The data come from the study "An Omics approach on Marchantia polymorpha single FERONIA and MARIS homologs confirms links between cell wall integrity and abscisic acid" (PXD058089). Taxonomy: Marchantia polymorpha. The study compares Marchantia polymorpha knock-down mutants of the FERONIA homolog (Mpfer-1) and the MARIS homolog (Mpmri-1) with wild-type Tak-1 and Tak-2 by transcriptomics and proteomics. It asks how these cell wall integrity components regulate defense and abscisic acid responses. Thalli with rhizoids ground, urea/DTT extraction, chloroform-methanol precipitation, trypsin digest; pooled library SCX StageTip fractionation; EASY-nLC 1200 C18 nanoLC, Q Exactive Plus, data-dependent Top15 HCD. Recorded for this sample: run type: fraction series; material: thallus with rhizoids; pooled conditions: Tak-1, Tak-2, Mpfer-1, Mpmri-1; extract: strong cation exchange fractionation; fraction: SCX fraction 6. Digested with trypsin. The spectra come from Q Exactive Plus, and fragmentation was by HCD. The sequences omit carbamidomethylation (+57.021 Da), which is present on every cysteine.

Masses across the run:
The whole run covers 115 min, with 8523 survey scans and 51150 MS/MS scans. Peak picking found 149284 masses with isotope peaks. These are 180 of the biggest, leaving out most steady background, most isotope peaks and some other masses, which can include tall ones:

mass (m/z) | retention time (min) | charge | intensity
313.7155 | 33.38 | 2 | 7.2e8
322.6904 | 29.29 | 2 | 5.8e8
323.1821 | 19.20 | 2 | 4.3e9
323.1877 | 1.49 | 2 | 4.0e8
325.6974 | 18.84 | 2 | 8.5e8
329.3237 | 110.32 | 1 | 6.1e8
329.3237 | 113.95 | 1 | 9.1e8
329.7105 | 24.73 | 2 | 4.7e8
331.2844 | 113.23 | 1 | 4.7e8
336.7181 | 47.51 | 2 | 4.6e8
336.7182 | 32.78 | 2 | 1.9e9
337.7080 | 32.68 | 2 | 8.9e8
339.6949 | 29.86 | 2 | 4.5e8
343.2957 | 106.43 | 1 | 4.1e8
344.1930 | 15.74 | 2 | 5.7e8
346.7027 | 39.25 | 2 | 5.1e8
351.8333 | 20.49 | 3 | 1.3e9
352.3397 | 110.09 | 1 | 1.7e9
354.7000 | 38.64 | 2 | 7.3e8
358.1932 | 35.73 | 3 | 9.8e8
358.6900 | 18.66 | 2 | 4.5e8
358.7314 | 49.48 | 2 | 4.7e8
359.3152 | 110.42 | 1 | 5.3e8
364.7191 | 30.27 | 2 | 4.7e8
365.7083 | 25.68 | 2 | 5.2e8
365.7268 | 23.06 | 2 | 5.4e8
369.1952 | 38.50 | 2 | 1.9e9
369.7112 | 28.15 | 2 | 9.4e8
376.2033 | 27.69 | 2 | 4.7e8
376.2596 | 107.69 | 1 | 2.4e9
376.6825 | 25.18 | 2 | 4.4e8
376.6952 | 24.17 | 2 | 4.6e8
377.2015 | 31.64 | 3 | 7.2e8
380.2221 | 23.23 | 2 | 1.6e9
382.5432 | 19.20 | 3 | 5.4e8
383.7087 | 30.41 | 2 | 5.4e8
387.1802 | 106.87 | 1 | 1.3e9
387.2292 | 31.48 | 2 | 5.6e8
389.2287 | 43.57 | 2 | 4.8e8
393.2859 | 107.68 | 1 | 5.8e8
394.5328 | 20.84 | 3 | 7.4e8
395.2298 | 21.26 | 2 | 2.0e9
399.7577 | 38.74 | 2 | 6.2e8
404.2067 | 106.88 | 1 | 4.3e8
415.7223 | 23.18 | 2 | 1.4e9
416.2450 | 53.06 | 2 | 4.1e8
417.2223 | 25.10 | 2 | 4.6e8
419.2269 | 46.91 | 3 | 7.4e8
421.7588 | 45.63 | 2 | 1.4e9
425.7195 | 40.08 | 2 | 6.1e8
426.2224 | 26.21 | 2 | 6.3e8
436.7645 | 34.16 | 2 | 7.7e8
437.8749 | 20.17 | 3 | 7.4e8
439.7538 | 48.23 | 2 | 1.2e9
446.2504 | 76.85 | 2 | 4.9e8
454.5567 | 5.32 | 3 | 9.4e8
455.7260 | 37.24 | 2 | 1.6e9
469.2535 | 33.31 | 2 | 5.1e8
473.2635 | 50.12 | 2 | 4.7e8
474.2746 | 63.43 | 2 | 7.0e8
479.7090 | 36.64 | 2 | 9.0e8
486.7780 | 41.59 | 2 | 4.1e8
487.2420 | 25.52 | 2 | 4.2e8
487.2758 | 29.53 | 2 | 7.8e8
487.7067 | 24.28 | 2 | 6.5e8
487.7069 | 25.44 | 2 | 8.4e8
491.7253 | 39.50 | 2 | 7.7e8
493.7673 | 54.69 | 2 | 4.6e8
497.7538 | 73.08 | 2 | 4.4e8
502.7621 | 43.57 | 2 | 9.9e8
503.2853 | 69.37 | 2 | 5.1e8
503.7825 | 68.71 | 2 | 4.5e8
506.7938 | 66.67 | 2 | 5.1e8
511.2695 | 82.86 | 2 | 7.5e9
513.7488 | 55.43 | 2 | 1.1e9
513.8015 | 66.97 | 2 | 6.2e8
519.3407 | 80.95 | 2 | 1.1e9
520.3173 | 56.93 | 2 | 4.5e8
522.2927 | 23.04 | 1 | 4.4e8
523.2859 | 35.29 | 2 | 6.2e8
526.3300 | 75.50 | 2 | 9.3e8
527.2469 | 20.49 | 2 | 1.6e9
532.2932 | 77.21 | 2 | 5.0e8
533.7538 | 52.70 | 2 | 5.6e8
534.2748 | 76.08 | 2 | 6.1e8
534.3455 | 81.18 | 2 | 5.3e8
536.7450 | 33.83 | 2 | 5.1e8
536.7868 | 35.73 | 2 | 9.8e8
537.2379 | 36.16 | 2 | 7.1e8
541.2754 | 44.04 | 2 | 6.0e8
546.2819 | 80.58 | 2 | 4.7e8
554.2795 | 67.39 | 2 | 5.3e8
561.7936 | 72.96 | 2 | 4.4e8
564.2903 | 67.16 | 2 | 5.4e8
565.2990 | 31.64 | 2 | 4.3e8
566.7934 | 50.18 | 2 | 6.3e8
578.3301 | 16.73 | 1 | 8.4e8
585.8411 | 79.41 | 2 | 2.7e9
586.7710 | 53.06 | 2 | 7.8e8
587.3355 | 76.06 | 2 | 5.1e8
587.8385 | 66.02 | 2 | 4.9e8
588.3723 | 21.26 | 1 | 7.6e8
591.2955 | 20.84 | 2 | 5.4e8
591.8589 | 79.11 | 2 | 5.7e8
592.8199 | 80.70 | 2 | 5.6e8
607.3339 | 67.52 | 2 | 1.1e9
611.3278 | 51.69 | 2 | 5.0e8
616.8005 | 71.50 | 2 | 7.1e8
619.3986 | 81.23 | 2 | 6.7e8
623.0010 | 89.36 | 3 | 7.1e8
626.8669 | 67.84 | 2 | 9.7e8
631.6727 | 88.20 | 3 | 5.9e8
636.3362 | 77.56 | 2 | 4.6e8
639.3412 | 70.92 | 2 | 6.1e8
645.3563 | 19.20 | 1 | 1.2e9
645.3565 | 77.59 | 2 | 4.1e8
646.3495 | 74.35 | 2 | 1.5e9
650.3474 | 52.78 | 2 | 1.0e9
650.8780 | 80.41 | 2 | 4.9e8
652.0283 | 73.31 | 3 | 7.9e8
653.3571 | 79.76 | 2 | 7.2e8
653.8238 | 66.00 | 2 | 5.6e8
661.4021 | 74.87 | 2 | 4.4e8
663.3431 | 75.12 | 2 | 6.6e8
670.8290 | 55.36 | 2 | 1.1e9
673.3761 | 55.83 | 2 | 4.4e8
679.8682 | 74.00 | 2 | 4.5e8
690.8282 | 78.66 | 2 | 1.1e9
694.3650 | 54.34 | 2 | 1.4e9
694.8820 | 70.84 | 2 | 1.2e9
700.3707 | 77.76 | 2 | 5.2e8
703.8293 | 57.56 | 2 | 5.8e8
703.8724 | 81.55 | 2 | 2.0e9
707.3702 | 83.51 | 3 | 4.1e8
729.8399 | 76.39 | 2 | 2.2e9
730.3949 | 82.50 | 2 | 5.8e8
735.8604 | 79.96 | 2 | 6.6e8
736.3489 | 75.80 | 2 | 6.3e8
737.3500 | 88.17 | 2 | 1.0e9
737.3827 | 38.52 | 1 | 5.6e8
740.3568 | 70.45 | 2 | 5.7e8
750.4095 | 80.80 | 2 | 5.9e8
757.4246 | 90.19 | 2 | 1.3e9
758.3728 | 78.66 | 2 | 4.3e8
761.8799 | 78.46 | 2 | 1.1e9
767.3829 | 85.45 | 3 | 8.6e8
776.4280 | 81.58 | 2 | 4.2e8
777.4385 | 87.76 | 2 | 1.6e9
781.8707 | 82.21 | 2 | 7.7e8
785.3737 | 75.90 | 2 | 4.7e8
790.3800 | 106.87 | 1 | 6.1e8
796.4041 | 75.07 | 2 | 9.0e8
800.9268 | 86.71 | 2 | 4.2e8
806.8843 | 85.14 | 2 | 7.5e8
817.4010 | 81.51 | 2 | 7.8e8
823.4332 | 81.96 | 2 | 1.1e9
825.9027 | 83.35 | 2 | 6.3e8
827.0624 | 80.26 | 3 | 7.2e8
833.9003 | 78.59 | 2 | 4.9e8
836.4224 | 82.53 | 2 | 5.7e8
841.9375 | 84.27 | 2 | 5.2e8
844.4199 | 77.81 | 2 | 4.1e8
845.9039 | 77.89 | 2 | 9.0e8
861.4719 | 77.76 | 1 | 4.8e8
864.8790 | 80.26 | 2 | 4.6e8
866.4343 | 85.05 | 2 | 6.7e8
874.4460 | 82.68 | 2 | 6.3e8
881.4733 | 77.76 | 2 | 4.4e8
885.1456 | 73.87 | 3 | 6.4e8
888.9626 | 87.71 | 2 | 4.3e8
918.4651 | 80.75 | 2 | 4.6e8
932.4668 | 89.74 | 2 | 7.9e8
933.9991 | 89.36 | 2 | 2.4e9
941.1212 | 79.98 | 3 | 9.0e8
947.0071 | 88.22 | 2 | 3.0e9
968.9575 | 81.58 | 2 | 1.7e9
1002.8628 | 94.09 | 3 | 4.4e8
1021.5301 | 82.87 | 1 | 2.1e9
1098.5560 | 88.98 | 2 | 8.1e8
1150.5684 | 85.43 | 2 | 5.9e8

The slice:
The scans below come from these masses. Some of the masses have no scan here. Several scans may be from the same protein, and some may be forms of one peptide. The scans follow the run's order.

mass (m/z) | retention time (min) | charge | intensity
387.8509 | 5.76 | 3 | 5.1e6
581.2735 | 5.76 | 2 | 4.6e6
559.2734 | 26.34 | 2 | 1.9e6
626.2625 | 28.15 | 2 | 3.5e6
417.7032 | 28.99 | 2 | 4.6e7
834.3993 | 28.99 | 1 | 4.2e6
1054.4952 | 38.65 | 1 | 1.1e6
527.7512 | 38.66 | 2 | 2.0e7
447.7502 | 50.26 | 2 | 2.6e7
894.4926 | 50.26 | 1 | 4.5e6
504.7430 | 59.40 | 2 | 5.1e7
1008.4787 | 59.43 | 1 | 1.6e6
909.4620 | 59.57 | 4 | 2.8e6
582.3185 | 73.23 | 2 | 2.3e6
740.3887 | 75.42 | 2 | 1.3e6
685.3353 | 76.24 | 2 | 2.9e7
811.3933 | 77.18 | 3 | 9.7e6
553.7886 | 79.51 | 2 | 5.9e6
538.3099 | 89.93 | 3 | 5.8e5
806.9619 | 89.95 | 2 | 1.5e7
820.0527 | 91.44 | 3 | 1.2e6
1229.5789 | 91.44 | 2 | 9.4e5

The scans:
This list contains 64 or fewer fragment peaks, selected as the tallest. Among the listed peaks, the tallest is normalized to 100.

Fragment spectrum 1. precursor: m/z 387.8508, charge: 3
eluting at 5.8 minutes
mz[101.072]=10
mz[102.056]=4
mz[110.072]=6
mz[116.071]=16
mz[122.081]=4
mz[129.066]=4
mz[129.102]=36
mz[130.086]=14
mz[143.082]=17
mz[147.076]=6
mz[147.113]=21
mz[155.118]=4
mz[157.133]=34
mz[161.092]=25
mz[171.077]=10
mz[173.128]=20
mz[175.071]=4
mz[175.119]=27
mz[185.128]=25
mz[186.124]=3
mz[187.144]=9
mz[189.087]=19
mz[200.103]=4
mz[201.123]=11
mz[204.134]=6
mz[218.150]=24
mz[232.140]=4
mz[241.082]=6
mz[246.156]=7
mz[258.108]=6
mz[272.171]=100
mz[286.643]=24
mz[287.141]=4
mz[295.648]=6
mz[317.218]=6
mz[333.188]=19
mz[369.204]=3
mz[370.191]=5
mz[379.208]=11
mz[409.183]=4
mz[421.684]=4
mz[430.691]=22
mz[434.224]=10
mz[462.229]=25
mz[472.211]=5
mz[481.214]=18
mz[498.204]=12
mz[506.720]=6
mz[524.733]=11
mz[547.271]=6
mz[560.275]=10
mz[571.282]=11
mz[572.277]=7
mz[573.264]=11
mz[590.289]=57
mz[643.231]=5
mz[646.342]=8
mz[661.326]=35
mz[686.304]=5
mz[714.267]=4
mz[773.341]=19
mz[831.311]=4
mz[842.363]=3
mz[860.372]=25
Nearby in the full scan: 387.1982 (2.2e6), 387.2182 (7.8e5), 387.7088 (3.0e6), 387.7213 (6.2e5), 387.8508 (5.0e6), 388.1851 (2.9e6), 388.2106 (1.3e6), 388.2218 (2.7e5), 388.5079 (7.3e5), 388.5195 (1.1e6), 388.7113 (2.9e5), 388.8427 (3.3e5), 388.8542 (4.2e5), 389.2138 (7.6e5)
Proposed peptides: {"LSTSSDHSEAK": "near certain"}
Peak labels:
- imm E, 102.056
- imm H, 110.072
- y1-H2O, 129.102
- y1-NH3, 130.086
- y1, 147.113
- a2, 173.128
- b2, 201.123
- y2, 218.150
- y8-H2O^2, 421.684
- y8^2, 430.691
- y4, 434.224
- y9-H2O^2, 472.211
- y9^2, 481.214
- y10^2, 524.733
- y5, 571.282
- y6, 686.304
- y7, 773.341
- y8-H2O, 842.363
- y8, 860.372

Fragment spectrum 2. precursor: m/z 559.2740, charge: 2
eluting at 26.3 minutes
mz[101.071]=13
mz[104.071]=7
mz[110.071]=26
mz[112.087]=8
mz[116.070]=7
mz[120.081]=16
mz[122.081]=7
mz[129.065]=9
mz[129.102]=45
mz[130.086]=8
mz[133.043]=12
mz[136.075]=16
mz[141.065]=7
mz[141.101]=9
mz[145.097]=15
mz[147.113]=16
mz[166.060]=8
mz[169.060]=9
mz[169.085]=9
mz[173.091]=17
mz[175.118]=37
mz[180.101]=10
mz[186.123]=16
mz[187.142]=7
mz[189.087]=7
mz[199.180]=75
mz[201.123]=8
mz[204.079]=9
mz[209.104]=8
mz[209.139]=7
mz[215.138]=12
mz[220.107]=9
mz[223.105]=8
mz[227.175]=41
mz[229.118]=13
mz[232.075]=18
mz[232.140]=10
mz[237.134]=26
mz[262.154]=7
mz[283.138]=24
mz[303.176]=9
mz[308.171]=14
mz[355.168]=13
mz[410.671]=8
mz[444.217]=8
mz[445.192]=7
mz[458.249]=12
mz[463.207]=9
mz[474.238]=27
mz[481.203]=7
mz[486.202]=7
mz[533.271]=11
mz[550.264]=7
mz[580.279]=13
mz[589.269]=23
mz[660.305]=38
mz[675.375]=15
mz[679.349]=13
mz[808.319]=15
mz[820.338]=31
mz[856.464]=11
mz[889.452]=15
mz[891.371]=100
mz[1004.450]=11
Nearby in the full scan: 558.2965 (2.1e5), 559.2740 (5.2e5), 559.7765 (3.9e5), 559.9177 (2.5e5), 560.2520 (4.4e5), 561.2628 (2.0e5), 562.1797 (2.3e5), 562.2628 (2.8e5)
Proposed peptides: {"ILACADANNR": "near certain"}
Peak labels:
- imm R-NH3, 112.087
- imm C(cam), 133.043
- y1, 175.118
- a2, 199.180
- b2, 227.175
- y7^2, 410.671
- b4, 458.249
- y4, 474.238
- prec-H2O^2, 550.264
- y5, 589.269
- y6, 660.305
- y7, 820.338
- y8, 891.371
- y9, 1004.450

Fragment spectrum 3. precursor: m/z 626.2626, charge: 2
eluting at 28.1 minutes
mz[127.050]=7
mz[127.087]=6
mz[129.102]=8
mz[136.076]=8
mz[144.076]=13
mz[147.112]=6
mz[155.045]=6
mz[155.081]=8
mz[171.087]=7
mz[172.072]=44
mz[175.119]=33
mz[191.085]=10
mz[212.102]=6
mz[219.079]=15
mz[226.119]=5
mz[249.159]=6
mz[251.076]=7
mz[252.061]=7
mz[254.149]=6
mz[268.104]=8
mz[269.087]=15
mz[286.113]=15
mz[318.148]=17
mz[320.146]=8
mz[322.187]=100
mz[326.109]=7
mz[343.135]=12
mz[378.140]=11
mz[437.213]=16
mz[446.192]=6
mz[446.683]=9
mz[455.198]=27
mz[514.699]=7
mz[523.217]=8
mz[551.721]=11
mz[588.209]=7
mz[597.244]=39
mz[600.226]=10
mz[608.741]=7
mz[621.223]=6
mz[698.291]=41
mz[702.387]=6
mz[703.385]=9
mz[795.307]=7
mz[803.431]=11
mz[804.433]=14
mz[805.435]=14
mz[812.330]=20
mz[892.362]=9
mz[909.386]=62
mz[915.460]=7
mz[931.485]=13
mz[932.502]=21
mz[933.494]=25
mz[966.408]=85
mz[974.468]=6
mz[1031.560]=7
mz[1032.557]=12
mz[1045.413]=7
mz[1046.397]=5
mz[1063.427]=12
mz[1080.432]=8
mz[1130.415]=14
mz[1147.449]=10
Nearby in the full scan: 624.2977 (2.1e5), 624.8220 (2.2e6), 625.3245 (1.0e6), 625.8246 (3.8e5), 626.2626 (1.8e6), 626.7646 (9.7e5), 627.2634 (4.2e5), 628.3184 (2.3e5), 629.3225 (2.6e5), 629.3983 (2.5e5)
Proposed peptides: {"NGNGPNTCDFR": "near certain"}
Peak labels:
- int(GP-CO), 127.087
- a2, 144.076
- b2-NH3, 155.045
- int(GP), 155.081
- b2, 172.072
- y1, 175.119
- int(PN), 212.102
- b3-H2O, 268.104
- b3-NH3, 269.087
- b3, 286.113
- y2, 322.187
- b4-NH3, 326.109
- b4, 343.135
- y3, 437.213
- y7-H2O^2, 446.192
- y7-NH3^2, 446.683
- y7^2, 455.198
- int(PNTCD), 588.209
- y4, 597.244
- y5, 698.291
- y6-NH3, 795.307
- y6, 812.330
- y7-NH3, 892.362
- y7, 909.386
- y8, 966.408
- y9-NH3, 1063.427

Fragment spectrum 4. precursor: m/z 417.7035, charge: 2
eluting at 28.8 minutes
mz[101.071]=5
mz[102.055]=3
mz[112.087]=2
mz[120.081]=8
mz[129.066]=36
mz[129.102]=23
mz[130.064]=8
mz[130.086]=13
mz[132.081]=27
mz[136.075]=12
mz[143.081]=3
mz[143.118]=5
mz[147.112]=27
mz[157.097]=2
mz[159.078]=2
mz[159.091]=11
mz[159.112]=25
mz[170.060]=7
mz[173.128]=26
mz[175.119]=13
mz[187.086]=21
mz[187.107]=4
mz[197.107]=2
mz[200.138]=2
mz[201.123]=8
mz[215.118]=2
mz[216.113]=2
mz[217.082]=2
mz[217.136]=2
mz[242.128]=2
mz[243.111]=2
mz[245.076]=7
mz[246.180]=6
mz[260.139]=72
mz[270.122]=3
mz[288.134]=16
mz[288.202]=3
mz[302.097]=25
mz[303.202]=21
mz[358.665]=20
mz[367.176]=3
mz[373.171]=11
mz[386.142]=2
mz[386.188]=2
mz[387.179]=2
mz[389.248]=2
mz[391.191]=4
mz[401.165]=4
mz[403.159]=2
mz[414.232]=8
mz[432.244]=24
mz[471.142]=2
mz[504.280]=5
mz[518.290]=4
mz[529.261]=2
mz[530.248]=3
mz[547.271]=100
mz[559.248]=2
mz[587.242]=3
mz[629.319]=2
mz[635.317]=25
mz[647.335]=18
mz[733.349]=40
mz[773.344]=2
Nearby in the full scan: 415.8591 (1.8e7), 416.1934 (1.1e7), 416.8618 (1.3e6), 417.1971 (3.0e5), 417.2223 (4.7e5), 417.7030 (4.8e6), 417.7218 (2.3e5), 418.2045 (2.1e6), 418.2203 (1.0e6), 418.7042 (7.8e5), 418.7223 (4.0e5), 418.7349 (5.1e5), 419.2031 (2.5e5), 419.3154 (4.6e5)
Proposed peptides: {"TWDEGVK": "near certain"}
Peak labels:
- imm E, 102.055
- y1-H2O, 129.102
- y1-NH3, 130.086
- y1, 147.112
- int(GV), 157.097
- imm W, 159.091
- int(DE-CO), 217.082
- int(DE), 245.076
- y2, 246.180
- a2, 260.139
- b2-H2O, 270.122
- b2, 288.134
- int(DEG), 302.097
- y3, 303.202
- y6-NH3^2, 358.665
- y6^2, 367.176
- int(DEGV), 401.165
- b3, 403.159
- y4-H2O, 414.232
- y4, 432.244
- y5-H2O, 529.261
- y5-NH3, 530.248
- y5, 547.271
- y6, 733.349

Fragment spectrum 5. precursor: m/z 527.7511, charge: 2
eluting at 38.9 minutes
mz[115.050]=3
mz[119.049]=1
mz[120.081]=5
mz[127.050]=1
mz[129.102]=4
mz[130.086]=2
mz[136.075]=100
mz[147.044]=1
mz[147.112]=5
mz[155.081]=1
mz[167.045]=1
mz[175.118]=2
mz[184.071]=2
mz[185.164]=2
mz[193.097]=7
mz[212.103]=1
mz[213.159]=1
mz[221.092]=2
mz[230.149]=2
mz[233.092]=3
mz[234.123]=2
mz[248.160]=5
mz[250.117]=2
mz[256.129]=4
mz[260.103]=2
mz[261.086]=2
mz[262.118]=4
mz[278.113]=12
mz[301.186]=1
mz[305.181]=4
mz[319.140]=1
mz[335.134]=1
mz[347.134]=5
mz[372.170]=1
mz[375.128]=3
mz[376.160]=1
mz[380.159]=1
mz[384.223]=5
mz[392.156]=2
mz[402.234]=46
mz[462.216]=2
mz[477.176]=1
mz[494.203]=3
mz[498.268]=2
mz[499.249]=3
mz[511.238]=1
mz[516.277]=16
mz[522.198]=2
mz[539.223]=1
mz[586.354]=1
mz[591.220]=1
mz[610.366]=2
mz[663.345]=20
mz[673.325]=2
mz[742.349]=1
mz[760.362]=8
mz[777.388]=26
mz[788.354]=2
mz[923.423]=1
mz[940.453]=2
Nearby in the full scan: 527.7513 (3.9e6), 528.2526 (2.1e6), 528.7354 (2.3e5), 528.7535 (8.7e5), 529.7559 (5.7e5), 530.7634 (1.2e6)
Proposed peptides: {"GGYNFNPGTK": "near certain"}
Peak labels:
- b2, 115.050
- imm F, 120.081
- y1-H2O, 129.102
- y1-NH3, 130.086
- imm Y, 136.075
- y1, 147.112
- int(PG), 155.081
- int(GY-CO), 193.097
- int(NP), 212.103
- int(GY), 221.092
- y2-H2O, 230.149
- int(NF-CO), 234.123
- y2, 248.160
- a3, 250.117
- int(PGT), 256.129
- b3-H2O, 260.103
- int(NF), 262.118
- b3, 278.113
- y3, 305.181
- int(GYN), 335.134
- b4-NH3, 375.128
- int(NFN), 376.160
- y4-H2O, 384.223
- b4, 392.156
- y4, 402.234
- y8-NH3^2, 462.216
- y5-H2O, 498.268
- y5, 516.277
- b5-NH3, 522.198
- b5, 539.223
- y6, 663.345
- y7-NH3, 760.362
- y7, 777.388
- y8-NH3, 923.423
- y8, 940.453

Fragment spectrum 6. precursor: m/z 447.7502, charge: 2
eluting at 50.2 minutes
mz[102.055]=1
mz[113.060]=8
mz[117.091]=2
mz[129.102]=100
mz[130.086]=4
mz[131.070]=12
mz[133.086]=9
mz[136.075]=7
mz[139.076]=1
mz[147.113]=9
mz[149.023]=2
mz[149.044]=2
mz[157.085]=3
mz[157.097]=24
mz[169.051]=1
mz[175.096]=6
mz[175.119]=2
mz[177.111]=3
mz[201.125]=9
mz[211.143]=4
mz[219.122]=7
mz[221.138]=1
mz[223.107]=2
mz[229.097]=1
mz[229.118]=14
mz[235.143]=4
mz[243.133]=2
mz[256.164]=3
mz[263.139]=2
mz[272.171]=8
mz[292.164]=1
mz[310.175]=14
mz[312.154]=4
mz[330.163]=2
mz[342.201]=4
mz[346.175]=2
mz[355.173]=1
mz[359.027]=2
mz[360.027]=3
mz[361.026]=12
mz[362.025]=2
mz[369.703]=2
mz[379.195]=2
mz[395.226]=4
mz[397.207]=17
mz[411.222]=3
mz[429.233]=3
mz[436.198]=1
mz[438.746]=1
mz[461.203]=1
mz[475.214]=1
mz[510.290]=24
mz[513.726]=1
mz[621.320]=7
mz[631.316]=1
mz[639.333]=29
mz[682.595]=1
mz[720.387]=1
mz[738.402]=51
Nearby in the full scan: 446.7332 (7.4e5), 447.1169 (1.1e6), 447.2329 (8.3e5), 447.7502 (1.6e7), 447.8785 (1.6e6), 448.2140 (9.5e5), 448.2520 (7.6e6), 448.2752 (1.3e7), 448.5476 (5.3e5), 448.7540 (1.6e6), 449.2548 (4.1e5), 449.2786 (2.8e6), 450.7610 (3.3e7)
Proposed peptides: {"GVVELSYK": "near certain"}
Peak labels:
- imm E, 102.055
- a2, 129.102
- y1-NH3, 130.086
- imm Y, 136.075
- y1, 147.113
- b2, 157.097
- int(LS), 201.125
- int(VE), 229.118
- int(EL), 243.133
- b3, 256.164
- y2-H2O, 292.164
- y2, 310.175
- int(ELS-H2O), 312.154
- int(ELS), 330.163
- int(VEL), 342.201
- y6^2, 369.703
- y3-H2O, 379.195
- y3, 397.207
- int(VELS), 429.233
- prec-H2O^2, 438.746
- y4, 510.290
- y5-H2O, 621.320
- y5, 639.333
- y6-H2O, 720.387
- y6, 738.402

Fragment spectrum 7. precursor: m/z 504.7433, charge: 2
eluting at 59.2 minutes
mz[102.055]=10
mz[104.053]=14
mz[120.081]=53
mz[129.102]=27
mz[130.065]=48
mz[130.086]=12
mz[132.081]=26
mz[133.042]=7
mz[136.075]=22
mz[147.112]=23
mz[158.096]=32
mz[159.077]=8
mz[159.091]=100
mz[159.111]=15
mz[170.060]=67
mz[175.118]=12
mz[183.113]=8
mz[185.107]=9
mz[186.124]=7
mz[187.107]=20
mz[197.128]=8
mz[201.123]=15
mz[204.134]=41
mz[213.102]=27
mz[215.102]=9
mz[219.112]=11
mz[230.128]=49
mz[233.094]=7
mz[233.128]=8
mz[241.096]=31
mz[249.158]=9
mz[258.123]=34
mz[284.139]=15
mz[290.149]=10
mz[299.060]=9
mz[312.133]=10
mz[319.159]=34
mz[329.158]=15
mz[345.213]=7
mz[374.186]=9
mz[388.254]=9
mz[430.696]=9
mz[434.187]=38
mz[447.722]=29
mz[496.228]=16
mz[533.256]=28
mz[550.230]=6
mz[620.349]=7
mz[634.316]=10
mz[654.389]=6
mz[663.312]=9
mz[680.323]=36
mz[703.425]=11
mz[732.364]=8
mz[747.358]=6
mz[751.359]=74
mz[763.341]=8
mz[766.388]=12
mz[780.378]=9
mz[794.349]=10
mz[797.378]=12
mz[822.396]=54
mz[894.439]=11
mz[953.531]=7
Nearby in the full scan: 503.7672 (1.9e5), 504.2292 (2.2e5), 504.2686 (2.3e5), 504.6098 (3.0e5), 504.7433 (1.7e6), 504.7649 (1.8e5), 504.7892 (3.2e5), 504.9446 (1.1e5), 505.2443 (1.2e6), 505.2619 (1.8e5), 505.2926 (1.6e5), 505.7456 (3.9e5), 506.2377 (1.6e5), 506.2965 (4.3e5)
Proposed peptides: {"WAAFVDDGK": "near certain"}
Peak labels:
- imm F, 120.081
- y1-H2O, 129.102
- y1-NH3, 130.086
- y1, 147.112
- imm W, 159.091
- y2-H2O, 186.124
- y2-NH3, 187.107
- y2, 204.134
- int(VD), 215.102
- int(AF), 219.112
- a2, 230.128
- b2, 258.123
- int(AAF), 290.149
- y3, 319.159
- b3, 329.158
- y4, 434.187
- prec-NH3^2, 496.228
- y5, 533.256
- y6, 680.323
- y7, 751.359
- y8, 822.396

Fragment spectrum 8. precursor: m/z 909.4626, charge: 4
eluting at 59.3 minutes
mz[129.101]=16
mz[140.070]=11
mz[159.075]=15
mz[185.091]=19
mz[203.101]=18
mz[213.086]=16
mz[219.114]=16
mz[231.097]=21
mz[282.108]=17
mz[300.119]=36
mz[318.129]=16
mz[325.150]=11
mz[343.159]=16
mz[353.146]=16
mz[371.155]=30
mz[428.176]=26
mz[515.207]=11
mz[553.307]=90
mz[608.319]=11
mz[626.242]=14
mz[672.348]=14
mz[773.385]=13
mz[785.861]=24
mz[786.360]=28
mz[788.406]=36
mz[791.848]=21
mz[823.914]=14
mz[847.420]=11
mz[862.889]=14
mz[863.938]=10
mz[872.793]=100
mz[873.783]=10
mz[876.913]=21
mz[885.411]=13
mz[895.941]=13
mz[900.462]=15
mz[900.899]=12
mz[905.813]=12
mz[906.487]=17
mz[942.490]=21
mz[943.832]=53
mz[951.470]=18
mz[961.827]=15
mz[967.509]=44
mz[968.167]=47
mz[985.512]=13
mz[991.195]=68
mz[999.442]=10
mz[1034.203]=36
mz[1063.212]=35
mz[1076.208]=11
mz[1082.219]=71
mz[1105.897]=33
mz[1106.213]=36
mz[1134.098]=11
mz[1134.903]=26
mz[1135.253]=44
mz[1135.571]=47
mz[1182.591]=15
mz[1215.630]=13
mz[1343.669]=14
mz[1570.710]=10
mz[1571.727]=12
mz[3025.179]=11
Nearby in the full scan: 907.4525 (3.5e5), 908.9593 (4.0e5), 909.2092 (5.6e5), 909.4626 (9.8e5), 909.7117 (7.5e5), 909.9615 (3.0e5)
Proposed peptides: {"ETSAGSEAANVPRPPPVASPATTTGASSVSSSKPPPSR selected as M+2": "very likely"}
Peak labels:
- int(SA), 159.075
- int(SP), 185.091
- a2, 203.101
- b2-H2O, 213.086
- b2, 231.097
- b3-H2O, 300.119
- b3, 318.129
- b4-H2O, 371.155
- b5-H2O, 428.176
- b6-H2O, 515.207
- y5, 553.307
- y12^2, 608.319
- y14^2, 672.348
- y16^2, 773.385
- y25^3, 788.406
- y17^2, 823.914
- y27^3, 872.793
- y28^3, 905.813
- y9, 942.490
- y29^3, 943.832
- y20^2, 951.470
- y30^3, 967.509
- y31^3, 991.195
- b11-H2O, 999.442
- y32^3, 1034.203
- y33^3, 1063.212
- y34^3, 1082.219
- y35^3, 1105.897
- y36^3, 1134.903
- y12, 1215.630

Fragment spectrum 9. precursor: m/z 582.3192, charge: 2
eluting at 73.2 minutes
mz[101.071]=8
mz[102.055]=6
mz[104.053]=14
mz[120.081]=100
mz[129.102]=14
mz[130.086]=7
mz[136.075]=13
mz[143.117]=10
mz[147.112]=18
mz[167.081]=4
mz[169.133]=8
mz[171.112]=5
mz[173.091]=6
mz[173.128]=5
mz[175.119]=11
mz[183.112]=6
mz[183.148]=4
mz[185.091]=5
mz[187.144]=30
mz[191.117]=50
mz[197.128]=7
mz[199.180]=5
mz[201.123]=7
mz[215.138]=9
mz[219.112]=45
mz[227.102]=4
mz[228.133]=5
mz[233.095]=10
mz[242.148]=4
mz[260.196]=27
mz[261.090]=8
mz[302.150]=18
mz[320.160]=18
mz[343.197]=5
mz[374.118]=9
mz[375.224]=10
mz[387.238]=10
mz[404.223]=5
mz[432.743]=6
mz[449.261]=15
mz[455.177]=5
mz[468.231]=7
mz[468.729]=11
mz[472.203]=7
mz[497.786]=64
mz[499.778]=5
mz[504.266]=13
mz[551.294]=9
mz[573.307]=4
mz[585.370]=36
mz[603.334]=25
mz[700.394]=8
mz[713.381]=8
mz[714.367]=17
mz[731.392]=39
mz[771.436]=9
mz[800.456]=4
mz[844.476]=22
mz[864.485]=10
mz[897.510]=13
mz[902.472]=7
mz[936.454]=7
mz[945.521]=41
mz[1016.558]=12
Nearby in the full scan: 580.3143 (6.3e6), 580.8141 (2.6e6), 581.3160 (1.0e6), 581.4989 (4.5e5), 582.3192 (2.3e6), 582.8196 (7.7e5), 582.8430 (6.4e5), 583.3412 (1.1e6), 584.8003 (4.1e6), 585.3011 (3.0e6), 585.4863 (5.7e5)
Proposed peptides: {"FATIQVEDLK": "near certain"}
Peak labels:
- imm Q, 101.071
- imm E, 102.055
- imm F, 120.081
- y1-H2O, 129.102
- y1-NH3, 130.086
- y1, 147.112
- int(AT), 173.091
- int(TI-CO), 187.144
- a2, 191.117
- int(TI-H2O), 197.128
- int(TI), 215.138
- b2, 219.112
- int(QV), 228.133
- int(IQ), 242.148
- y2, 260.196
- b3-H2O, 302.150
- b3, 320.160
- int(TIQ), 343.197
- y3, 375.224
- int(QVED), 472.203
- y9-H2O^2, 499.778
- y4, 504.266
- prec-H2O^2, 573.307
- y5, 603.334
- y6-H2O, 713.381
- y6-NH3, 714.367
- y6, 731.392
- y7, 844.476
- y8, 945.521
- y9, 1016.558

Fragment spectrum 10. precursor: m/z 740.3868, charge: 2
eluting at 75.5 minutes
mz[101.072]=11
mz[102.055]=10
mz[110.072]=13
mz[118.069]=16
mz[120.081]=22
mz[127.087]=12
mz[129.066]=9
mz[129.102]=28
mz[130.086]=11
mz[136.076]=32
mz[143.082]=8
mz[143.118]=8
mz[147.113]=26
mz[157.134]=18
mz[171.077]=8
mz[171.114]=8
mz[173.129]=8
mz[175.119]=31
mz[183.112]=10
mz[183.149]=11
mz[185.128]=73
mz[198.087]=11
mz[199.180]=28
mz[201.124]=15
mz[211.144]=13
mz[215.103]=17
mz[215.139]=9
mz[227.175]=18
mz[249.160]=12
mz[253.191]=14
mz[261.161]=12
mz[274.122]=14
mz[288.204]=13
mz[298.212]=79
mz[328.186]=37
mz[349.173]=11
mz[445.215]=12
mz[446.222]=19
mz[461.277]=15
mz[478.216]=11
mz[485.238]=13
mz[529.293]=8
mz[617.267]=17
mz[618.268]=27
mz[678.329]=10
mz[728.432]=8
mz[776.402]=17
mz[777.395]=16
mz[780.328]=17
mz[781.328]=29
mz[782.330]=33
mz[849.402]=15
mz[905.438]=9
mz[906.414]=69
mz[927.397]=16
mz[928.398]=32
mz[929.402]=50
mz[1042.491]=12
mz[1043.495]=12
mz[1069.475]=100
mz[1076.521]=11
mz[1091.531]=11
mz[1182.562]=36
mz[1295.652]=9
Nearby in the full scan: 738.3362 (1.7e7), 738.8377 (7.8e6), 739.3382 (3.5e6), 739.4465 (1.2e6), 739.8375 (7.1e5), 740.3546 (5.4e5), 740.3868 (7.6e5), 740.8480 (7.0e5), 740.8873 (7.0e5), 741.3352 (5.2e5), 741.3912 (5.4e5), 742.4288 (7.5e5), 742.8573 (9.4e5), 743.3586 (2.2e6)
Proposed peptides: {"IALLYGGNSLESDK": "near certain"}
Peak labels:
- imm E, 102.055
- y1-H2O, 129.102
- y1-NH3, 130.086
- imm Y, 136.076
- y1, 147.113
- a2, 157.134
- b2, 185.128
- b3, 298.212
- y3, 349.173
- int(ALLY), 461.277
- y4, 478.216
- y6, 678.329
- y9, 906.414
- y10, 1069.475
- y11, 1182.562
- y12, 1295.652

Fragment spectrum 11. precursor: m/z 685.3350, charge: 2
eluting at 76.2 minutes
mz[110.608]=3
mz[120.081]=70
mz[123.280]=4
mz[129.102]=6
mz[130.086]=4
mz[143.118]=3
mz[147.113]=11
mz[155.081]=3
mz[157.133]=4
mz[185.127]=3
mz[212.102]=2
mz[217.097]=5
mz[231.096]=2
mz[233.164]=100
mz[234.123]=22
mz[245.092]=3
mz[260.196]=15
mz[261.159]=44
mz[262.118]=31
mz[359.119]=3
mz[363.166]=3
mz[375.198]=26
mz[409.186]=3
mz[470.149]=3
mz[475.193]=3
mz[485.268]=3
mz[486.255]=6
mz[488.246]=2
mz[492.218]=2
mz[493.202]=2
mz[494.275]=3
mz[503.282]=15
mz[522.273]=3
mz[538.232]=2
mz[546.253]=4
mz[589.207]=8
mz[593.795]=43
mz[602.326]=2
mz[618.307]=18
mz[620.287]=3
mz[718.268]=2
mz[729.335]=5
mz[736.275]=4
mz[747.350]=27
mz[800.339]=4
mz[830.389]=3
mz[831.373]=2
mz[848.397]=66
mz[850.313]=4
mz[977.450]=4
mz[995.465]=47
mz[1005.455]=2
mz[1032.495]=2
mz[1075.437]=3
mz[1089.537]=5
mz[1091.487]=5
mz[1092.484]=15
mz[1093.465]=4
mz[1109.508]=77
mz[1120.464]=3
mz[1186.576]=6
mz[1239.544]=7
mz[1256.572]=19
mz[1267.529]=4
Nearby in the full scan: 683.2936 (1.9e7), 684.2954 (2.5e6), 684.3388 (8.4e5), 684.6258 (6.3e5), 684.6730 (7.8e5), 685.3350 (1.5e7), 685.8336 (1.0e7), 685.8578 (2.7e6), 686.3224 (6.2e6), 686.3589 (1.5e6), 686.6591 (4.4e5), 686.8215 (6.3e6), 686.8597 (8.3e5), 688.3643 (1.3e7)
Proposed peptides: {"IFNFTEDQDLK": "near certain"}
Peak labels:
- imm F, 120.081
- y1-H2O, 129.102
- y1-NH3, 130.086
- y1, 147.113
- int(TE), 231.096
- a2, 233.164
- int(FN-CO), 234.123
- y2, 260.196
- b2, 261.159
- int(FN), 262.118
- int(DQD), 359.119
- int(NFT), 363.166
- b3, 375.198
- int(FNF), 409.186
- y4-H2O, 485.268
- y4-NH3, 486.255
- a4, 494.275
- y4, 503.282
- b4, 522.273
- y9-H2O^2, 546.253
- y5, 618.307
- y6-H2O, 729.335
- y6, 747.350
- y7-H2O, 830.389
- y7-NH3, 831.373
- y7, 848.397
- y9-H2O, 1091.487
- y9, 1109.508
- y10-NH3, 1239.544
- y10, 1256.572

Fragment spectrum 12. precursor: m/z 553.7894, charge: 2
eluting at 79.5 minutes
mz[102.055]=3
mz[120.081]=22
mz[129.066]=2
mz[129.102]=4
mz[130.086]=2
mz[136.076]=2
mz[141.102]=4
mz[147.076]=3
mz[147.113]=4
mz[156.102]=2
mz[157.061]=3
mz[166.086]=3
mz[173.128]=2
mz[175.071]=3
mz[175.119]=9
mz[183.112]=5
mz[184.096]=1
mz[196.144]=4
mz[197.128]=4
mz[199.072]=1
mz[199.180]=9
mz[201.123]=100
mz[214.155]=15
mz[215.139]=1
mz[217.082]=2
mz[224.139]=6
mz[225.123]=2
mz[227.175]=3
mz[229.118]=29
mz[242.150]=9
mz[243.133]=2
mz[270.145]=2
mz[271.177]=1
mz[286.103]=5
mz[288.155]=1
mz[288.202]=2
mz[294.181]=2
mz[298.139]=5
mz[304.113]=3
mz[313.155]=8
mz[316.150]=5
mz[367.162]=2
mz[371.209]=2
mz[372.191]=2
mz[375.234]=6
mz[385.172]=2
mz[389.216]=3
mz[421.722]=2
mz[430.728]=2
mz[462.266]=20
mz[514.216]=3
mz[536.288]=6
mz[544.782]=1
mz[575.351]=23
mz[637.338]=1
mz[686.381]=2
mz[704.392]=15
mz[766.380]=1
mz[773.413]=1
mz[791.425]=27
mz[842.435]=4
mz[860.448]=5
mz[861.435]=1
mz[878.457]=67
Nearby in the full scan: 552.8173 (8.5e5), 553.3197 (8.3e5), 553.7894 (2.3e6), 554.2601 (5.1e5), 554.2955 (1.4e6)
Proposed peptides: {"DLSSELSSLR": "near certain"}
Peak labels:
- imm E, 102.055
- int(SS-CO), 147.076
- int(SS-H2O), 157.061
- int(SS), 175.071
- y1, 175.119
- int(SE-H2O), 199.072
- a2, 201.123
- int(EL-CO), 215.139
- int(SE), 217.082
- int(EL-H2O), 225.123
- b2, 229.118
- int(EL), 243.133
- y2-NH3, 271.177
- int(SSE-H2O), 286.103
- a3, 288.155
- y2, 288.202
- b3-H2O, 298.139
- int(SSE), 304.113
- b3, 316.150
- y3, 375.234
- b4-H2O, 385.172
- y8-H2O^2, 430.728
- y4, 462.266
- b5-H2O, 514.216
- prec-H2O^2, 544.782
- y5, 575.351
- y6-H2O, 686.381
- y6, 704.392
- y7-H2O, 773.413
- y7, 791.425
- y8-H2O, 860.448
- y8-NH3, 861.435
- y8, 878.457

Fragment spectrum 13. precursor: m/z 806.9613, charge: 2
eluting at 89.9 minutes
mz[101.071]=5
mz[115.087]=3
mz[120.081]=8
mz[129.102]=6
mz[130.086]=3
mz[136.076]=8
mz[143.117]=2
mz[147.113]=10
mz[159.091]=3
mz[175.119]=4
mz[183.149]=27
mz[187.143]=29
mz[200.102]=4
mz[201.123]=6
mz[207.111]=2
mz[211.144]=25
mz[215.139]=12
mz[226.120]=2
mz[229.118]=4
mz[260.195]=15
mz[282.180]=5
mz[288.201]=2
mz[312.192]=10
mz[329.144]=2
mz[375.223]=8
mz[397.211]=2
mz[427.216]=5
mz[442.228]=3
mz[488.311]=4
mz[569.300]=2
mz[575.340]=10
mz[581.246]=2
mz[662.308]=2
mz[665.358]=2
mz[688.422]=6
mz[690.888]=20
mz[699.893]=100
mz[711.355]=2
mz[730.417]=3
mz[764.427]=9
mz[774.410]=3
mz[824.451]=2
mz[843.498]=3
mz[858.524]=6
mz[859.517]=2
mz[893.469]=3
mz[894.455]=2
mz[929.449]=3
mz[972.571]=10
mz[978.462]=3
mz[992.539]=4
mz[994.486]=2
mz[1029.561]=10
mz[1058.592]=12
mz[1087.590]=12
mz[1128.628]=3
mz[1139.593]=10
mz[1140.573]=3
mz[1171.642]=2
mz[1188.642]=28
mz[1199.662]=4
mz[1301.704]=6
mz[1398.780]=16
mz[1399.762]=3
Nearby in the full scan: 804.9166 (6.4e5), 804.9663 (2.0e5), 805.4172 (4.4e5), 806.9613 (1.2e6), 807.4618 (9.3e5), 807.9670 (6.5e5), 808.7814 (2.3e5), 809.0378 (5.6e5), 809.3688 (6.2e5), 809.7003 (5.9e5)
Proposed peptides: {"TLPLTDNGLLSIDLK": "near certain"}
Peak labels:
- y1-H2O, 129.102
- y1-NH3, 130.086
- y1, 147.113
- int(LP-CO), 183.149
- a2, 187.143
- int(LS), 201.123
- int(LP), 211.144
- b2, 215.139
- int(ID), 229.118
- y2, 260.195
- b3, 312.192
- y3, 375.223
- int(PLTD), 427.216
- y4, 488.311
- y5, 575.340
- y6, 688.422
- y13-H2O^2, 690.888
- y13^2, 699.893
- y8, 858.524
- y9, 972.571
- y10, 1087.590
- y11, 1188.642
- y13, 1398.780

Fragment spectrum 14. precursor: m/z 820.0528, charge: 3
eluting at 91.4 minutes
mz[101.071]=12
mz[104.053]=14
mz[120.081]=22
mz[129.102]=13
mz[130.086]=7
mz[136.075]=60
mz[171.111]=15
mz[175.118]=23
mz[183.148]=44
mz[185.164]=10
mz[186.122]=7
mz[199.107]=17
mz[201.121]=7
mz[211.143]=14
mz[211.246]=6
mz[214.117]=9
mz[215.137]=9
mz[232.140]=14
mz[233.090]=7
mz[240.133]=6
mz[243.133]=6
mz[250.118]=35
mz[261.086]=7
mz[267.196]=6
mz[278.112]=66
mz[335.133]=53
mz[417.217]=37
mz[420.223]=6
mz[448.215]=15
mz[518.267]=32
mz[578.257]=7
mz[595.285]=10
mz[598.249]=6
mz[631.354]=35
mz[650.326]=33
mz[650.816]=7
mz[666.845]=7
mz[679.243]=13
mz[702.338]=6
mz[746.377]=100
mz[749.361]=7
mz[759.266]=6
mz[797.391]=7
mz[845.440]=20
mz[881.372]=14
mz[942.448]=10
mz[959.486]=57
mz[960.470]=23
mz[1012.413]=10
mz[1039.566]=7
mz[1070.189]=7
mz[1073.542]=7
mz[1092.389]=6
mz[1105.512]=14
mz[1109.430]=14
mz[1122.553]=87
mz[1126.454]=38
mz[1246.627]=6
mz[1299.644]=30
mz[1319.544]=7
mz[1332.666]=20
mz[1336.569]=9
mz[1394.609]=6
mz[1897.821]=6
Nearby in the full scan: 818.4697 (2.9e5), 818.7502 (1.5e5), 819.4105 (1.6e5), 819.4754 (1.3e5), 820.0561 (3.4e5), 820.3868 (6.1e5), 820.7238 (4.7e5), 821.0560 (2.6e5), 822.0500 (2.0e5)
Proposed peptides: {"NYGIFGNDMNPIYNVDLTGQGR": "near certain"}
Peak labels:
- imm Q, 101.071
- imm M, 104.053
- imm F, 120.081
- imm Y, 136.075
- int(GI), 171.111
- y1, 175.118
- int(PI-CO), 183.148
- int(NV-CO), 186.122
- int(PI), 211.143
- int(NV), 214.117
- int(LT), 215.137
- y2, 232.140
- a2, 250.118
- b2-NH3, 261.086
- b2, 278.112
- b3, 335.133
- y4, 417.217
- a4, 420.223
- b4, 448.215
- y5, 518.267
- b5-NH3, 578.257
- b5, 595.285
- y6, 631.354
- y12^2, 666.845
- int(PIYNVD), 702.338
- y7, 746.377
- y8, 845.440
- b8, 881.372
- y9-NH3, 942.448
- y9, 959.486
- b9, 1012.413
- y10-NH3, 1105.512
- b10-NH3, 1109.430
- y10, 1122.553
- b10, 1126.454
- y12, 1332.666

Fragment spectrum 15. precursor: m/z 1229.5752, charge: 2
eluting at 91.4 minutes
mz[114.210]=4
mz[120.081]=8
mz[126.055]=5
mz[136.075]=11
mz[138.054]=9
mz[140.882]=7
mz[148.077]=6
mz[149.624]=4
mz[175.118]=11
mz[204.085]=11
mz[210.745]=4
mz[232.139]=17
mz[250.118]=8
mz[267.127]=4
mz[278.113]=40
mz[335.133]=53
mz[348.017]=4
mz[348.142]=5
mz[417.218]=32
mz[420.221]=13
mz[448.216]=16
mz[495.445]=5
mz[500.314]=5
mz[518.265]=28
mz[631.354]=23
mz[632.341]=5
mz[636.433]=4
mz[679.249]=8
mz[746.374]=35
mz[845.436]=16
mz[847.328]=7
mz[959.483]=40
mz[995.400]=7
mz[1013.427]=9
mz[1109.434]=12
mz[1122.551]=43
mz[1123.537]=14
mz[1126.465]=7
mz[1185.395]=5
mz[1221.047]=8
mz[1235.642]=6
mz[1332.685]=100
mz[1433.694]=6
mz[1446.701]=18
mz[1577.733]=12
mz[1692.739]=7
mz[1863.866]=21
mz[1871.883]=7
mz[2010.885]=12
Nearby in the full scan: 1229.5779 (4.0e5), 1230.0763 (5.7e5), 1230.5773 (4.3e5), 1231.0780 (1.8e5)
The same neutral mass as scan 14, at another charge and at about the same time. The peaks in common include that scan's y4, y5, y6, y7, y8, y9, y10 and y12.
Proposed peptides: {"NYGIFGNDMNPIYNVDLTGQGR": "near certain"}
Peak labels:
- imm F, 120.081
- imm Y, 136.075
- y1, 175.118
- y2, 232.139
- a2, 250.118
- b2, 278.113
- b3, 335.133
- y4, 417.218
- a4, 420.221
- b4, 448.216
- y5, 518.265
- y6, 631.354
- y7, 746.374
- y8, 845.436
- y9, 959.483
- b9-NH3, 995.400
- b10-NH3, 1109.434
- y10, 1122.551
- b10, 1126.465
- prec-NH3^2, 1221.047
- y11, 1235.642
- y12, 1332.685
- y17, 1863.866

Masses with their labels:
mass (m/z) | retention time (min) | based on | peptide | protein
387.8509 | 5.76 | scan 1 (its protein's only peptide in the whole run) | LSTSSDHSEAK | Transmembrane protein (A0A176VPX6) (rests on one peptide)
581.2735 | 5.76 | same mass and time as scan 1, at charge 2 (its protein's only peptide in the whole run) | LSTSSDHSEAK | Transmembrane protein (A0A176VPX6) (rests on one peptide)
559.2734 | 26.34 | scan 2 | ILACADANNR | Uncharacterized protein (A0A176VGI3)
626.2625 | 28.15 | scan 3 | NGNGPNTCDFR | glucan endo-1,3-beta-D-glucosidase (A0AAF6ANX6)
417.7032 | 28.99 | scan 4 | TWDEGVK | Glutaredoxin-dependent peroxiredoxin (A0A176VXN0)
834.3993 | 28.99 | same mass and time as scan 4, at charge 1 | TWDEGVK | Glutaredoxin-dependent peroxiredoxin (A0A176VXN0)
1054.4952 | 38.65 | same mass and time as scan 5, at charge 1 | GGYNFNPGTK | Uncharacterized protein (A0A176VBT1)
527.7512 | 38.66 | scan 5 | GGYNFNPGTK | Uncharacterized protein (A0A176VBT1)
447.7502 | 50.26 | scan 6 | GVVELSYK | Uncharacterized protein (A0A176VBT1)
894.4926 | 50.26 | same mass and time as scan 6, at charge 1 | GVVELSYK | Uncharacterized protein (A0A176VBT1)
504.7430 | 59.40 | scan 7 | WAAFVDDGK | Glutaredoxin-dependent peroxiredoxin (A0A176VXN0)
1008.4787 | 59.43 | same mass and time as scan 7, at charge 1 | WAAFVDDGK | Glutaredoxin-dependent peroxiredoxin (A0A176VXN0)
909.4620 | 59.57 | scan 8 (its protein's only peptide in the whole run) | ETSAGSEAANVPRPPPVASPATTTGASSVSSSKPPPSR selected as M+2 | Transmembrane protein (A0A176VPX6) (rests on one peptide)
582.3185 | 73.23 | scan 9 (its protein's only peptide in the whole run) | FATIQVEDLK | Uncharacterized protein (A0A176W7N3) (rests on one peptide)
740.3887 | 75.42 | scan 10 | IALLYGGNSLESDK | Uncharacterized protein (A0A2R6XMI1)
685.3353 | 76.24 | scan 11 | IFNFTEDQDLK | Uncharacterized protein (A0A176VBT1)
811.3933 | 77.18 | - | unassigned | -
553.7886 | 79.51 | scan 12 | DLSSELSSLR | Uncharacterized protein (A0A2R6XMI1)
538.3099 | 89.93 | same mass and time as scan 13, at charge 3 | TLPLTDNGLLSIDLK | Uncharacterized protein (A0A176VBT1)
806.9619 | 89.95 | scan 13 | TLPLTDNGLLSIDLK | Uncharacterized protein (A0A176VBT1)
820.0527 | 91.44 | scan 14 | NYGIFGNDMNPIYNVDLTGQGR | glucan endo-1,3-beta-D-glucosidase (A0AAF6ANX6)
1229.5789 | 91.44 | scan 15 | NYGIFGNDMNPIYNVDLTGQGR | glucan endo-1,3-beta-D-glucosidase (A0AAF6ANX6)

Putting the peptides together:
- Scans 1 and 8: 2 peptides of Transmembrane protein (AXG93_2997s1030, A0A176VPX6). These scans cover residues 6-43 and 101-111 of its 111 residues.
- Scans 3, 14 and 15: 2 peptides of glucan endo-1,3-beta-D-glucosidase (Mp_1g11180, A0AAF6ANX6). These scans cover residues 332-353 and 422-432 of its 494 residues.
- Scans 4 and 7: 2 peptides of Glutaredoxin-dependent peroxiredoxin (AXG93_3217s1600, A0A176VXN0). These scans cover residues 47-53 and 192-200 of its 225 residues.
- Scans 5, 6, 11 and 13: 4 peptides of Uncharacterized protein (AXG93_2727s1350, A0A176VBT1). These scans cover residues 83-107 and 113-131 of its 168 residues.
- Scans 10 and 12: 2 peptides of Uncharacterized protein (MARPO_0008s0081, A0A2R6XMI1). These scans cover residues 150-159 and 289-302 of its 1534 residues.